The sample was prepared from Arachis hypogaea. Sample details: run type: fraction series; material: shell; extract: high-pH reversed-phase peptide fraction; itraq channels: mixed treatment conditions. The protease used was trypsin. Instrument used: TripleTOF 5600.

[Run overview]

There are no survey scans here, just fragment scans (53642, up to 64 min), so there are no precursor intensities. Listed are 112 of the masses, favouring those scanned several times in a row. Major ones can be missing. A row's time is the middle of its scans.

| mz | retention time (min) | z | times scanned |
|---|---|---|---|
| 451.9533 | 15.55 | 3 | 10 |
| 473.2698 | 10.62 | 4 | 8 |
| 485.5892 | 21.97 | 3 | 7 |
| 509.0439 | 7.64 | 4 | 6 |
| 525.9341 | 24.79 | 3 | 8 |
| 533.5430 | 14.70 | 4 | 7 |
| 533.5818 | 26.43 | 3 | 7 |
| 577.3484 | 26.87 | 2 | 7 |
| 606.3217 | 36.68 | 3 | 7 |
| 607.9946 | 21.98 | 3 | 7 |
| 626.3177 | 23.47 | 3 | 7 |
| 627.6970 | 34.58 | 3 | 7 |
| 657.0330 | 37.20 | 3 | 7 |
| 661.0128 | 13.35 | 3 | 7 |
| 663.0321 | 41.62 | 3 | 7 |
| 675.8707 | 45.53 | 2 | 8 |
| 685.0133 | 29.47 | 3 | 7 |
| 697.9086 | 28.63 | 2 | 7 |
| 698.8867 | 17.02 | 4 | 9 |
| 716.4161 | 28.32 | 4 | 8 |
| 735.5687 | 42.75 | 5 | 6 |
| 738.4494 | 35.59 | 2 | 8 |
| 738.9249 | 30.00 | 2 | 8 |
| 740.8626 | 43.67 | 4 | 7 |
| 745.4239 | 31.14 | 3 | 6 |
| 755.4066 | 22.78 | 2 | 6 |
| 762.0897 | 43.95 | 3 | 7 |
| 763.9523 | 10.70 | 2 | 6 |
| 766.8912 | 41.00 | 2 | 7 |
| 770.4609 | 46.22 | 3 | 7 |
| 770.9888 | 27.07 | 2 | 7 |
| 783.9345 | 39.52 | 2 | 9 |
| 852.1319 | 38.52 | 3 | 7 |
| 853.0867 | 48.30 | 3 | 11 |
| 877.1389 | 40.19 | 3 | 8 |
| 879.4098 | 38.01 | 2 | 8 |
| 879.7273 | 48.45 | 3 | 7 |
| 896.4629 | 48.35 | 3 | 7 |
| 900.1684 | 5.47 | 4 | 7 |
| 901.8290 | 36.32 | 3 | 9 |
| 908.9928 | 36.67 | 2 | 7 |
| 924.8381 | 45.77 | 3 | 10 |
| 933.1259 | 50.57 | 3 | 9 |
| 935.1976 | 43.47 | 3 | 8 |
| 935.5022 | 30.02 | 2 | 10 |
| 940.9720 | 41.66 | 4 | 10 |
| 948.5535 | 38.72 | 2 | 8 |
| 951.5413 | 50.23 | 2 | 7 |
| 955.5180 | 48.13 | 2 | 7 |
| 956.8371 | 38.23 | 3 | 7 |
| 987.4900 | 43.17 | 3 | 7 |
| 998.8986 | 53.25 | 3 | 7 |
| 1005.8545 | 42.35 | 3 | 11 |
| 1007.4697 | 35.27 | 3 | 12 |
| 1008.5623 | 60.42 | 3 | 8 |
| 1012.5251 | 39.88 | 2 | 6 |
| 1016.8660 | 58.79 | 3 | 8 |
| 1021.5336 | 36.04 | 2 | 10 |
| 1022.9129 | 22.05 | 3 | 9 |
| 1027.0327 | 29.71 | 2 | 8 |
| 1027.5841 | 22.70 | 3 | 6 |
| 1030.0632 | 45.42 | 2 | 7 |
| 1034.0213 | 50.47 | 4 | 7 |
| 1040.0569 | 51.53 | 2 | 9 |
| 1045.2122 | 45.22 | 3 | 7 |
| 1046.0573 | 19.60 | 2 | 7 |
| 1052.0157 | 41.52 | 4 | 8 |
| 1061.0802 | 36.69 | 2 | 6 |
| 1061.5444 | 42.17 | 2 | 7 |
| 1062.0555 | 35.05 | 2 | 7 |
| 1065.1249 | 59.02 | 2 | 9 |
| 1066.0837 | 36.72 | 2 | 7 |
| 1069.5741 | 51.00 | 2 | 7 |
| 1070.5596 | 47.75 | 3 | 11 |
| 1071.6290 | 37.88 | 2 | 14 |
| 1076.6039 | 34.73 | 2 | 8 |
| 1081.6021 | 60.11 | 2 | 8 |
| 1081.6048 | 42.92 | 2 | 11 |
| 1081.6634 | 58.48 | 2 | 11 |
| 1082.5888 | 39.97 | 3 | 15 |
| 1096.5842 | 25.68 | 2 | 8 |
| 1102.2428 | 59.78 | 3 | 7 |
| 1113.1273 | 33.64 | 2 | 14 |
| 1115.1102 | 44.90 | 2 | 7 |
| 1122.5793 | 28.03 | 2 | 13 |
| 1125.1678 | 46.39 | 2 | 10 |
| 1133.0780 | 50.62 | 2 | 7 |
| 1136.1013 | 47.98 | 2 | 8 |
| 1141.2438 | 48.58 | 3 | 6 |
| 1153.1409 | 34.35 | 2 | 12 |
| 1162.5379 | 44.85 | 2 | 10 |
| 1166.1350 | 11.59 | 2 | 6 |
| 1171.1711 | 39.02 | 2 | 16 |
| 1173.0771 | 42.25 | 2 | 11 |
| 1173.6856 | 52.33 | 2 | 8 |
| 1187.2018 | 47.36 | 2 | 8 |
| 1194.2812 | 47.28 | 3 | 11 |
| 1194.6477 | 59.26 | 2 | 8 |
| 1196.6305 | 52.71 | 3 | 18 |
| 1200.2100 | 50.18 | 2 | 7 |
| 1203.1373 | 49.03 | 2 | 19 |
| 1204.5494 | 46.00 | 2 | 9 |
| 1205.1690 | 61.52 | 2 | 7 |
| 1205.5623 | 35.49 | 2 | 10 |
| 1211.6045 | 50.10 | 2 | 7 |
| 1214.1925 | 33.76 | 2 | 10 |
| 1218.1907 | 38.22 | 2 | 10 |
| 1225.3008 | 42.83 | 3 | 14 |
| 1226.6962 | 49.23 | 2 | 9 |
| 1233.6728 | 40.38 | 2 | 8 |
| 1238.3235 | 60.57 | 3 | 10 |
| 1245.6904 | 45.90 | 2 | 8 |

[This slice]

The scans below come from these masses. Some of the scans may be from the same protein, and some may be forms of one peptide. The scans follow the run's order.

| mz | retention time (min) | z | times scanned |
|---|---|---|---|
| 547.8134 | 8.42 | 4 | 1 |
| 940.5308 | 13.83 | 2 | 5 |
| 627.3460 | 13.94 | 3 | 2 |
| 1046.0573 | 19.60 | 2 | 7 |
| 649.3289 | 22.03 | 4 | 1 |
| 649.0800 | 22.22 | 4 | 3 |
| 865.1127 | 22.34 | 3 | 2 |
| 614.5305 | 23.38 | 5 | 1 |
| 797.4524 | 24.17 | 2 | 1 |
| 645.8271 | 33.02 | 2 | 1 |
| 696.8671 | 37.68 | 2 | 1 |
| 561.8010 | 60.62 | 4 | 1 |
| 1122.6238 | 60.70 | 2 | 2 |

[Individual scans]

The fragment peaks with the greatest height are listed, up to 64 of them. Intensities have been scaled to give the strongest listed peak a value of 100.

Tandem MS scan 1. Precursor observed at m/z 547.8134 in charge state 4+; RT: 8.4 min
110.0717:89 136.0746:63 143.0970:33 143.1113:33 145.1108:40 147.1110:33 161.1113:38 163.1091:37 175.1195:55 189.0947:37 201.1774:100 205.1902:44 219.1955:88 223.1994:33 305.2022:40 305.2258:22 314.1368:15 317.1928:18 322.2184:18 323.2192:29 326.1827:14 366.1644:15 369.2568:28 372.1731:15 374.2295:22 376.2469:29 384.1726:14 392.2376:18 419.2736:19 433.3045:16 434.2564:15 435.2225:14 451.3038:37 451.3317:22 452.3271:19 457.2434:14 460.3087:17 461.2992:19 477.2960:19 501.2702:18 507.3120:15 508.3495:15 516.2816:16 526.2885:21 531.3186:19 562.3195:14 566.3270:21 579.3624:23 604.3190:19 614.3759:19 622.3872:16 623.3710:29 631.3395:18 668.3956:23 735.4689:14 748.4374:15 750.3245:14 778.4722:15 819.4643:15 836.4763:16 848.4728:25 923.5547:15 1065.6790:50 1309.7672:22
Annotation: no assignments
Peptide: not identified

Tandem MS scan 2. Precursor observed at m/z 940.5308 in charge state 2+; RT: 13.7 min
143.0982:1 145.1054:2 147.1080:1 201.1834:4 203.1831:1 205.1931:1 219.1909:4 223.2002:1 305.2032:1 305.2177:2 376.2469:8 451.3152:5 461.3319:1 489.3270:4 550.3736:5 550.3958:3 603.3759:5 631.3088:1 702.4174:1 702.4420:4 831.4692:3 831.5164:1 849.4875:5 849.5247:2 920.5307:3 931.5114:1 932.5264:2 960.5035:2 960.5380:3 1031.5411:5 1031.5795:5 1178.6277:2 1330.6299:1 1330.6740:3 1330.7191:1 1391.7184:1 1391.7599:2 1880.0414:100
Annotation:
- 451.3152: y1
- 550.3958: y2
- 849.4875: y5
- 920.5307: y6
- 1178.6277: y8
- 1391.7184: y10
- 376.2469: b1
- 489.3270: b2
- 603.3759: b3
- 702.4420: b4
- 960.5380: b6
- 1031.5795: b7
- 1330.6740: b10
- 461.3319: a2
- 932.5264: a6
- 931.5114: prec-H2O^2
- 1880.0414: prec
Peptide: (+304.21)-ALNVEEAPSDVK(+304.21)
Confidence: confident, 99%
From: Glutaredoxin-dependent peroxiredoxin (Ahy_B04g069410, A0A444ZCL3)

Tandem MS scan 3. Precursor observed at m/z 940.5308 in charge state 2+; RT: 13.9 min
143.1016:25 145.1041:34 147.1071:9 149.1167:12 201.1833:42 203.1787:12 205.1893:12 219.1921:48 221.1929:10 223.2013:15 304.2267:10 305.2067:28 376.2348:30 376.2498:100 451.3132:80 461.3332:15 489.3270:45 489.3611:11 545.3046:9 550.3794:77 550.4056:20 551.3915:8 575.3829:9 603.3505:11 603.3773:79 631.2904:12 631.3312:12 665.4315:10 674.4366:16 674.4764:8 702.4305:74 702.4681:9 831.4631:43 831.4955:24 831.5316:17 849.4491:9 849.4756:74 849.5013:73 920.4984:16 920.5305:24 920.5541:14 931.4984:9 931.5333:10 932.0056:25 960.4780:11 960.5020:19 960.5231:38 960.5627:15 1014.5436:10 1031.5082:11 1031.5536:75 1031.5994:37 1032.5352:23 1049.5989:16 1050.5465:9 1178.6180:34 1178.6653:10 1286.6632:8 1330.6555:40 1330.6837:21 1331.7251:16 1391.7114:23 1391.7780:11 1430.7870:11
The same precursor as scan 2 and at about the same time. The peaks in common include that scan's b3, b6, b10, y1, y5, y6, y8 and y10.
Annotation:
- 451.3132: y1
- 550.3794: y2
- 849.5013: y5
- 920.5305: y6
- 1049.5989: y7
- 1178.6180: y8
- 1391.7114: y10
- 376.2498: b1
- 489.3270: b2
- 603.3773: b3
- 831.4955: b5
- 960.5231: b6
- 1031.5536: b7
- 1330.6837: b10
- 1032.5352: y7-NH3
- 1014.5436: b7-NH3
- 461.3332: a2
- 575.3829: a3
- 931.5333: prec-H2O^2
- 932.0056: prec-NH3^2
Peptide: (+304.21)-ALNVEEAPSDVK(+304.21)
Confidence: confident, 99%
From: Glutaredoxin-dependent peroxiredoxin (Ahy_B04g069410, A0A444ZCL3)

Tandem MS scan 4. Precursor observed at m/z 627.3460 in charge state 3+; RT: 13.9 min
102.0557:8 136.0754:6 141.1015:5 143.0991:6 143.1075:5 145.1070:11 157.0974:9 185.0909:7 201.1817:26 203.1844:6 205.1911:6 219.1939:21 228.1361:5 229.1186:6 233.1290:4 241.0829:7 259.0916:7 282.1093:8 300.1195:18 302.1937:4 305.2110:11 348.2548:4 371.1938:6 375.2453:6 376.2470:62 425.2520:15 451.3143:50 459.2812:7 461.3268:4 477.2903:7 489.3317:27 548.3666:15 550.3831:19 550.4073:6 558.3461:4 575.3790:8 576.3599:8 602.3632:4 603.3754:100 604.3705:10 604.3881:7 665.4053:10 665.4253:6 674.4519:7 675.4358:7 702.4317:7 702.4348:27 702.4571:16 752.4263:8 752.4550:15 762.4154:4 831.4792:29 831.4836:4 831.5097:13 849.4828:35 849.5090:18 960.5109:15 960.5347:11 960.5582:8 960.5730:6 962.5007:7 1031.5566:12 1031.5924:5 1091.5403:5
The same neutral mass as scan 2, at another charge and at about the same time. Recurring here: scan 2's b1, b2, b3, b4, b6, b7, y1 and y2.
Annotation:
- 451.3143: y1
- 550.3831: y2
- 665.4053: y3
- 752.4550: y4
- 849.5090: y5
- 425.2520: y5^2
- 376.2470: b1
- 489.3317: b2
- 603.3754: b3
- 702.4348: b4
- 831.4836: b5
- 960.5347: b6
- 1031.5566: b7
- 348.2548: a1
- 575.3790: a3
- 674.4519: a4
- 157.0974: internal PS-CO
- 185.0909: internal PS
- 229.1186: internal VE
- 241.0829: internal EE-H2O
- 259.0916: internal EE
- 282.1093: internal PSD-H2O
- 300.1195: internal PSD
- 102.0557: E immonium
- 305.2110: whole tag
Peptide: (+304.21)-ALNVEEAPSDVK(+304.21)
Confidence: confident, 99%
From: Glutaredoxin-dependent peroxiredoxin (Ahy_B04g069410, A0A444ZCL3)

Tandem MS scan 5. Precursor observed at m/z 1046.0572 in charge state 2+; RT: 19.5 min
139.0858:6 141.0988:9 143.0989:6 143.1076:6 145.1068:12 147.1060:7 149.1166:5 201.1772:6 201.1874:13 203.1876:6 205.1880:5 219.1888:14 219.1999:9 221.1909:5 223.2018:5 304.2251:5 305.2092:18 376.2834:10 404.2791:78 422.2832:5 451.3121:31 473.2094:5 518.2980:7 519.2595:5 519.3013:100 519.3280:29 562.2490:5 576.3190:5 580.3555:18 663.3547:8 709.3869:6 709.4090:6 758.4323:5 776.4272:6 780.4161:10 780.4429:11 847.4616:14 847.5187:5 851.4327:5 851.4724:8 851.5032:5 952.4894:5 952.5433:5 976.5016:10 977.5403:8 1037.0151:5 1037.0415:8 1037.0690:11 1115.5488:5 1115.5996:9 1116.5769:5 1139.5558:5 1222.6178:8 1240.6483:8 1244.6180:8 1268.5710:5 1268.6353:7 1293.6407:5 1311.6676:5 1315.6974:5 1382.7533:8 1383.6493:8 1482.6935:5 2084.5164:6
Annotation:
- 451.3121: y1
- 580.3555: y2
- 709.4090: y3
- 780.4429: y4
- 851.4724: y5
- 952.5433: y6
- 1115.5996: y7
- 1244.6180: y8
- 404.2791: b1
- 519.3013: b2
- 576.3190: b3
- 663.3547: b4
- 776.4272: b5
- 847.4616: b6
- 976.5016: b7
- 1240.6483: b9
- 1311.6676: b10
- 758.4323: b5-H2O
- 1222.6178: b9-H2O
- 1293.6407: b10-H2O
- 376.2834: a1
- 1037.0415: prec-H2O^2
- 305.2092: whole tag
Peptide: (+304.21)-VN(+0.98)GSLAEYTAAEEK(+304.21)
Confidence: confident, 99%
From: Enoyl reductase (ER) domain-containing protein (Ahy_A06g029967, A0A445CUR8)

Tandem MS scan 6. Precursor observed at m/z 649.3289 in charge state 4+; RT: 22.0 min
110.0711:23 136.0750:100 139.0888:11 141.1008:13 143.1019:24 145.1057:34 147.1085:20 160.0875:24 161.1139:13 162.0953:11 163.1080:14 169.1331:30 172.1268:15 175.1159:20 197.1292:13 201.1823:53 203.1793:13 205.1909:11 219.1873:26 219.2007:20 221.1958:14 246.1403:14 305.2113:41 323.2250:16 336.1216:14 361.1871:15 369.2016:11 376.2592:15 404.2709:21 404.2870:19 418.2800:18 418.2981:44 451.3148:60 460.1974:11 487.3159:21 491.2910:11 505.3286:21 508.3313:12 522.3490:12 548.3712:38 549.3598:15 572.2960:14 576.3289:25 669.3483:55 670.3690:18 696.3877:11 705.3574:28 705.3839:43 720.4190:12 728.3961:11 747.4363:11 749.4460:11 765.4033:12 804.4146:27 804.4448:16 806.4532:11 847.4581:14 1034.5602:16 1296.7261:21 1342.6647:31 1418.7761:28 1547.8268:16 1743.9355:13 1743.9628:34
Annotation:
- 451.3148: y1
- 548.3712: y2
- 1342.6647: y9
- 728.3961: y10^2
- 404.2870: b1
- 576.3289: b3
- 705.3839: b4
- 804.4448: b5
- 336.1216: internal YGD
- 110.0711: H immonium
- 136.0750: Y immonium
- 305.2113: whole tag
Peptide: (+304.21)-VGDEVYGDIN(+0.98)ENALDHPK(+304.21)
Confidence: tentative, 45%
Competing matches: (+304.21)-VGDEVYGDINEN(+0.98)ALDHPK(+304.21), doubtful, 30%
These differ only in where the modification sits.
From: a variant or close relative of Enoyl reductase (ER) domain-containing protein (Ahy_A06g029967, A0A445CUR8), if the peptide is right

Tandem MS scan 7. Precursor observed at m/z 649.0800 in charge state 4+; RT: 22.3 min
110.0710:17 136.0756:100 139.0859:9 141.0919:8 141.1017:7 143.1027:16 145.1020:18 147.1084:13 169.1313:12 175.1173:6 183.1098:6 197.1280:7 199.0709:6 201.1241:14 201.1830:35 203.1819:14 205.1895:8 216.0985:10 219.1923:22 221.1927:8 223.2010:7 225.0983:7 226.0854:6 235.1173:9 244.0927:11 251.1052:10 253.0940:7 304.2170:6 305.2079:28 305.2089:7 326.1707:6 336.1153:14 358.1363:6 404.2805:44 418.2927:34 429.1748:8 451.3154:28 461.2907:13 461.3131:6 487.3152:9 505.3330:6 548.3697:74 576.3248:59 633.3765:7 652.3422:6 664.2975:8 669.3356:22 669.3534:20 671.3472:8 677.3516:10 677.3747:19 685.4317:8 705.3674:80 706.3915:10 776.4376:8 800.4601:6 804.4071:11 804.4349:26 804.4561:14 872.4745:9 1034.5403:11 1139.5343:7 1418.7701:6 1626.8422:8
Annotation:
- 451.3154: y1
- 548.3697: y2
- 685.4317: y3
- 800.4601: y4
- 671.3472: y9^2
- 1626.8422: y12
- 404.2805: b1
- 461.2907: b2
- 576.3248: b3
- 705.3674: b4
- 804.4349: b5
- 1139.5343: b8
- 677.3747: a4
- 776.4376: a5
- 216.0985: internal NE-CO
- 225.0983: internal DH-CO
- 235.1173: internal HP
- 244.0927: internal NE
- 253.0940: internal DH
- 336.1153: internal YGD
- 358.1363: internal NEN
- 110.0710: H immonium
- 136.0756: Y immonium
- 305.2089: whole tag
Peptide: (+304.21)-VGDEVYGDINENALDHPK(+304.21)
Confidence: confident, 99%
From: a variant or close relative of Enoyl reductase (ER) domain-containing protein (Ahy_A06g029967, A0A445CUR8)

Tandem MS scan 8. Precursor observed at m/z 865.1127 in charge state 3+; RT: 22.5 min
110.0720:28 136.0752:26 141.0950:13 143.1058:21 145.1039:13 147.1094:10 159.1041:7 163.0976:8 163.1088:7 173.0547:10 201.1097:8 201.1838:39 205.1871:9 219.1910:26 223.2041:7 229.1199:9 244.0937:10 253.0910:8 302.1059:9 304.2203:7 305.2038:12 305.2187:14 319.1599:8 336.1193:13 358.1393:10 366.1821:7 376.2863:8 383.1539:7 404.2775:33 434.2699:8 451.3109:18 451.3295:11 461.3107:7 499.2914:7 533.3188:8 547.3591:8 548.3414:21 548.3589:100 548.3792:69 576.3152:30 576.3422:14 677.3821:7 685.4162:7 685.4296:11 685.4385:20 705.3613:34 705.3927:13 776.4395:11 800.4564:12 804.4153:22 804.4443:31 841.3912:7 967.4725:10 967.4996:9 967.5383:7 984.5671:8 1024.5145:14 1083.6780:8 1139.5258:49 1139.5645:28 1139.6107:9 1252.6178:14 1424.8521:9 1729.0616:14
The same neutral mass as scan 7, in a different charge state and at about the same time. Recurring here: scan 7's b1, b4, b5, y1, y2, y3 and y4.
Annotation:
- 451.3109: y1
- 548.3792: y2
- 685.4296: y3
- 800.4564: y4
- 984.5671: y6
- 404.2775: b1
- 461.3107: b2
- 705.3613: b4
- 804.4443: b5
- 967.4996: b6
- 1024.5145: b7
- 1139.5645: b8
- 1252.6178: b9
- 967.5383: y6-NH3
- 376.2863: a1
- 548.3414: a3
- 776.4395: a5
- 336.1193: internal YGD
- 110.0720: H immonium
- 136.0752: Y immonium
Peptide: (+304.21)-VGDEVYGDINENALDHPK(+304.21)
Confidence: confident, 99%
From: a variant or close relative of Enoyl reductase (ER) domain-containing protein (Ahy_A06g029967, A0A445CUR8)

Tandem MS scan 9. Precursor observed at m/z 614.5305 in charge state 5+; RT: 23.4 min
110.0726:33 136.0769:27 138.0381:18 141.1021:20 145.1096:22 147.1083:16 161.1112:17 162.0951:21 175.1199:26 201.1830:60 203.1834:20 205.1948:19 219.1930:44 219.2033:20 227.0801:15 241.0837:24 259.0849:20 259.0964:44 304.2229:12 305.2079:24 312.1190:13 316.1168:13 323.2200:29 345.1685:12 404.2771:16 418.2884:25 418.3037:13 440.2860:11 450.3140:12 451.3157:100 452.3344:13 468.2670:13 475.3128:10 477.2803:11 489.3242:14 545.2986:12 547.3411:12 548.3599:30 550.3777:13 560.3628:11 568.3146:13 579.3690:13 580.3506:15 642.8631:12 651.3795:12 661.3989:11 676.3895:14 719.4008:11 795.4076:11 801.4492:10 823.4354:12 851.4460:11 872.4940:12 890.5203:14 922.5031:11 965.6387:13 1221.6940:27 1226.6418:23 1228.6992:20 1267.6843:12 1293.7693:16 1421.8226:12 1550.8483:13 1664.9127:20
Annotation:
- 451.3157: y1
- 550.3777: y2
- 922.5031: y6
- 965.6387: b3
- 547.3411: b4^2
- 1293.7693: b6
- 1550.8483: b8
- 1664.9127: b9
Peptide: (+304.21)-K(+304.21)LDQEAEQNVINGVADGEVK(+304.21)
Confidence: fairly confident, 90%
From: Nucleolar protein 56 (Ahy_B05g075329, A0A444Z111)

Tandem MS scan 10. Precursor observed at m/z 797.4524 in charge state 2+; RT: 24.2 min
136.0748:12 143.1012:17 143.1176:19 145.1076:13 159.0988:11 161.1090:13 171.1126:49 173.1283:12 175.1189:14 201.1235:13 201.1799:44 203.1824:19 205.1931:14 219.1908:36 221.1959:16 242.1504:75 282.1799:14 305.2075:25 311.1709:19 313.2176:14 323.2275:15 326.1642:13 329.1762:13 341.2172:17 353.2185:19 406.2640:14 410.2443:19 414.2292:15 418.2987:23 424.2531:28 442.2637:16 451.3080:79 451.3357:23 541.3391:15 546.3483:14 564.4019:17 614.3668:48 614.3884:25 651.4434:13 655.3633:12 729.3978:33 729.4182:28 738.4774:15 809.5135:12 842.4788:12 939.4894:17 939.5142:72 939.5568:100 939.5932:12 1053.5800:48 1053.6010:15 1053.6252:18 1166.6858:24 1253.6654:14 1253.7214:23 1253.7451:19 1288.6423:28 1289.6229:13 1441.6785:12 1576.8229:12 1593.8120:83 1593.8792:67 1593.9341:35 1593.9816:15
Annotation:
- 614.3884: y2
- 729.4182: y3
- 842.4788: y4
- 939.5568: y5
- 1053.5800: y6
- 1166.6858: y7
- 1253.7214: y8
- 171.1126: b2
- 242.1504: b3
- 341.2172: b4
- 541.3391: b6
- 410.2443: b5-H2O
- 143.1176: a2
- 1593.9341: prec
- 136.0748: Y immonium
Peptide: VAAVSLNPIDYK(+304.21)
Confidence: confident, 99%
From: Enoyl reductase (ER) domain-containing protein (Ahy_A06g029967, A0A445CUR8)

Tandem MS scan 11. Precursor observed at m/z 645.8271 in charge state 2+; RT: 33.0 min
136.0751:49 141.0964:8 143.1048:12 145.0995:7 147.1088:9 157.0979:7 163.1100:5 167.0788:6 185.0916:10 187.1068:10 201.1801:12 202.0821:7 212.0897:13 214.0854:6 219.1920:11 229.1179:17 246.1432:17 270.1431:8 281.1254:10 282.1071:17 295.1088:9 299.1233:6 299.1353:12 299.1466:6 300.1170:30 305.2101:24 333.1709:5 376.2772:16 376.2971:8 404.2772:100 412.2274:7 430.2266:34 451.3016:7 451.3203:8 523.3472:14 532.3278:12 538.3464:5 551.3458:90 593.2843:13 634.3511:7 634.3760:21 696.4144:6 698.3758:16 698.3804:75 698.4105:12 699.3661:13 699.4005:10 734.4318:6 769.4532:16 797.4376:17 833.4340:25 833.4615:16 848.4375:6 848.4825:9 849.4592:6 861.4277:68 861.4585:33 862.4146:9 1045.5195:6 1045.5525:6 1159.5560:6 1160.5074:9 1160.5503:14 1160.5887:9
Annotation:
- 246.1432: y2
- 333.1709: y3
- 430.2266: y4
- 593.2843: y5
- 404.2772: b1
- 551.3458: b2
- 698.3804: b3
- 861.4585: b4
- 1045.5195: b6
- 1159.5560: b7
- 229.1179: y2-NH3
- 797.4376: b4-CH4SO
- 376.2772: a1
- 523.3472: a2
- 167.0788: internal PS-H2O
- 185.0916: internal PS
- 202.0821: internal SN
- 295.1088: internal FM(+15.99)
- 136.0751: Y immonium
- 305.2101: whole tag
Peptide: (+304.21)-VFM(+15.99)YPSNI
Confidence: confident, 99%
From: 60S ribosomal protein (Ahy_B07g087851, A0A444YD31)

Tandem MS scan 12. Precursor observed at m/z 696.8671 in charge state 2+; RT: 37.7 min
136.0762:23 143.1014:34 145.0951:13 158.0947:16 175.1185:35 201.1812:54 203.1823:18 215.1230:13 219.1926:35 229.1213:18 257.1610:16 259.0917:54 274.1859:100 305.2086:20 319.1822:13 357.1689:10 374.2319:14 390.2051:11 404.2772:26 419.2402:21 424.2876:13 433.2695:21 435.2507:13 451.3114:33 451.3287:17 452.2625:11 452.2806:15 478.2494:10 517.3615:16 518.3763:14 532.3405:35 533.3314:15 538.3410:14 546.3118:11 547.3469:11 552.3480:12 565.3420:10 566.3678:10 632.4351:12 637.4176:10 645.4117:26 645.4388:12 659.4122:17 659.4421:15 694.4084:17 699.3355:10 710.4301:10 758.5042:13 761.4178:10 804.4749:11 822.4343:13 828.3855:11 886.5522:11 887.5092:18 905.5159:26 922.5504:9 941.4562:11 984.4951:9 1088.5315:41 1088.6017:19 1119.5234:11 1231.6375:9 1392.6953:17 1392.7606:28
Annotation:
- 175.1185: y1
- 274.1859: y2
- 699.3355: y5
- 828.3855: y6
- 941.4562: y7
- 452.2806: b1
- 694.4084: b3
- 158.0947: y1-NH3
- 257.1610: y2-NH3
- 547.3469: b2-H2O
- 424.2876: a1
- 136.0762: Y immonium
Peptide: (+304.21)-FIEFYDVR
Confidence: confident, 99%
From: Pectin acetylesterase (Ahy_B04g073479, A0A444ZQT7)

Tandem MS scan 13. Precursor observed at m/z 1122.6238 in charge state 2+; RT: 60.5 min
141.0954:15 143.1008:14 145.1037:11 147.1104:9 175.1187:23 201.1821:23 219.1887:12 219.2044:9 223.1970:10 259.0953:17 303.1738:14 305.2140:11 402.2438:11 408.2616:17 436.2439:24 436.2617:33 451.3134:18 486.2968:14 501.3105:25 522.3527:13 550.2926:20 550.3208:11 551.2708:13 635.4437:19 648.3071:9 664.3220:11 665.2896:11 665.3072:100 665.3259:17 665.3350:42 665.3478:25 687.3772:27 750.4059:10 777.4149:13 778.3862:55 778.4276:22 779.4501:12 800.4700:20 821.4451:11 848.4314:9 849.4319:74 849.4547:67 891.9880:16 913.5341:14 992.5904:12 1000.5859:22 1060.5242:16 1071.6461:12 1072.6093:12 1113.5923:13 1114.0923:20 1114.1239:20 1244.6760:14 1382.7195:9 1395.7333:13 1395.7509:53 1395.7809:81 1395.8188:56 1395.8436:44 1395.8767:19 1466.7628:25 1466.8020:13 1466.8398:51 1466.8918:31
Annotation:
- 175.1187: y1
- 303.1738: y3
- 402.2438: y4
- 501.3105: y5
- 687.3772: y7
- 800.4700: y8
- 913.5341: y9
- 1000.5859: y10
- 1395.7809: y14
- 1466.8398: y15
- 436.2617: b1
- 550.2926: b2
- 665.3259: b3
- 849.4547: b5
- 1060.5242: b7
- 1244.6760: b9
- 648.3071: b3-NH3
- 408.2616: a1
- 821.4451: a5
- 1113.5923: prec-H2O^2
- 1114.0923: prec-NH3^2
- 305.2140: whole tag
Peptide: (+304.21)-MNDIAPNLASLIGEVVGAR
Confidence: confident, 99%
From: Nucleolar protein 56 (Ahy_B05g075329, A0A444Z111)

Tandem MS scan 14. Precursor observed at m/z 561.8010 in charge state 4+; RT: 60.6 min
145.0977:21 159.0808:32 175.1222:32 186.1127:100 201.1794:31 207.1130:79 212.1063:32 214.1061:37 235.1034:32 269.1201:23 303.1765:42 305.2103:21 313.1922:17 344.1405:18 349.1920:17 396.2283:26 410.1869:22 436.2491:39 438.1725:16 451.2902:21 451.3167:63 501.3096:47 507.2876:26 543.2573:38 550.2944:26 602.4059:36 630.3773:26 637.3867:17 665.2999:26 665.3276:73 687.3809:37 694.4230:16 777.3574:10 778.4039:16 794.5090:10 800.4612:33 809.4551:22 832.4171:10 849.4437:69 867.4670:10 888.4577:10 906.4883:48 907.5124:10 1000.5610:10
Same neutral mass as scan 13, in a different charge state and at about the same time. The peaks in common include that scan's b2, b3, b5, y1, y3, y5, y7 and y8.
Annotation:
- 175.1222: y1
- 303.1765: y3
- 501.3096: y5
- 687.3809: y7
- 800.4612: y8
- 1000.5610: y10
- 436.2491: b1
- 550.2944: b2
- 665.3276: b3
- 778.4039: b4
- 849.4437: b5
- 832.4171: b5-NH3
- 305.2103: whole tag
Peptide: (+304.21)-MNDIAPNLASLIGEVVGAR
Confidence: confident, 99%
From: Nucleolar protein 56 (Ahy_B05g075329, A0A444Z111)

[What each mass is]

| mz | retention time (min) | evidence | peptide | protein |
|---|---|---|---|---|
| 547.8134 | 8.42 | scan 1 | unlabelled | - |
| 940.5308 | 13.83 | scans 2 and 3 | (+304.21)-ALNVEEAPSDVK(+304.21) | Glutaredoxin-dependent peroxiredoxin (A0A444ZCL3) |
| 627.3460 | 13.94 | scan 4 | (+304.21)-ALNVEEAPSDVK(+304.21) | Glutaredoxin-dependent peroxiredoxin (A0A444ZCL3) |
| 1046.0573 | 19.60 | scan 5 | (+304.21)-VN(+0.98)GSLAEYTAAEEK(+304.21) | Enoyl reductase (ER) domain-containing protein (A0A445CUR8) |
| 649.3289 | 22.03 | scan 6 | (+304.21)-VGDEVYGDIN(+0.98)ENALDHPK(+304.21) (only a guess) | a variant or close relative of Enoyl reductase (ER) domain-containing protein (A0A445CUR8), if the peptide is right |
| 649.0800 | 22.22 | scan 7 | (+304.21)-VGDEVYGDINENALDHPK(+304.21) | a variant or close relative of Enoyl reductase (ER) domain-containing protein (A0A445CUR8) |
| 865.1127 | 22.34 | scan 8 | (+304.21)-VGDEVYGDINENALDHPK(+304.21) | a variant or close relative of Enoyl reductase (ER) domain-containing protein (A0A445CUR8) |
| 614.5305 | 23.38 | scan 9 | (+304.21)-K(+304.21)LDQEAEQNVINGVADGEVK(+304.21) | Nucleolar protein 56 (A0A444Z111) |
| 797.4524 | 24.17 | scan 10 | VAAVSLNPIDYK(+304.21) | Enoyl reductase (ER) domain-containing protein (A0A445CUR8) |
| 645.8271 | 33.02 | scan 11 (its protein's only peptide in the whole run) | (+304.21)-VFM(+15.99)YPSNI | 60S ribosomal protein (A0A444YD31) (rests on one peptide) |
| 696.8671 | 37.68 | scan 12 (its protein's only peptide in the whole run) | (+304.21)-FIEFYDVR | Pectin acetylesterase (A0A444ZQT7) (rests on one peptide) |
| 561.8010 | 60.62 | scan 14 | (+304.21)-MNDIAPNLASLIGEVVGAR | Nucleolar protein 56 (A0A444Z111) |
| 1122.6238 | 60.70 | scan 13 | (+304.21)-MNDIAPNLASLIGEVVGAR | Nucleolar protein 56 (A0A444Z111) |

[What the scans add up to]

- Scans 5, 7, 8 and 10: 3 peptides of Enoyl reductase (ER) domain-containing protein (Ahy_A06g029967, A0A445CUR8) or of its close relatives. Scan 6 may belong here too.
- Scans 9, 13 and 14: 2 peptides of Nucleolar protein 56 (Ahy_B05g075329, A0A444Z111). These scans cover residues 310-328 and 563-582 of its 611 residues.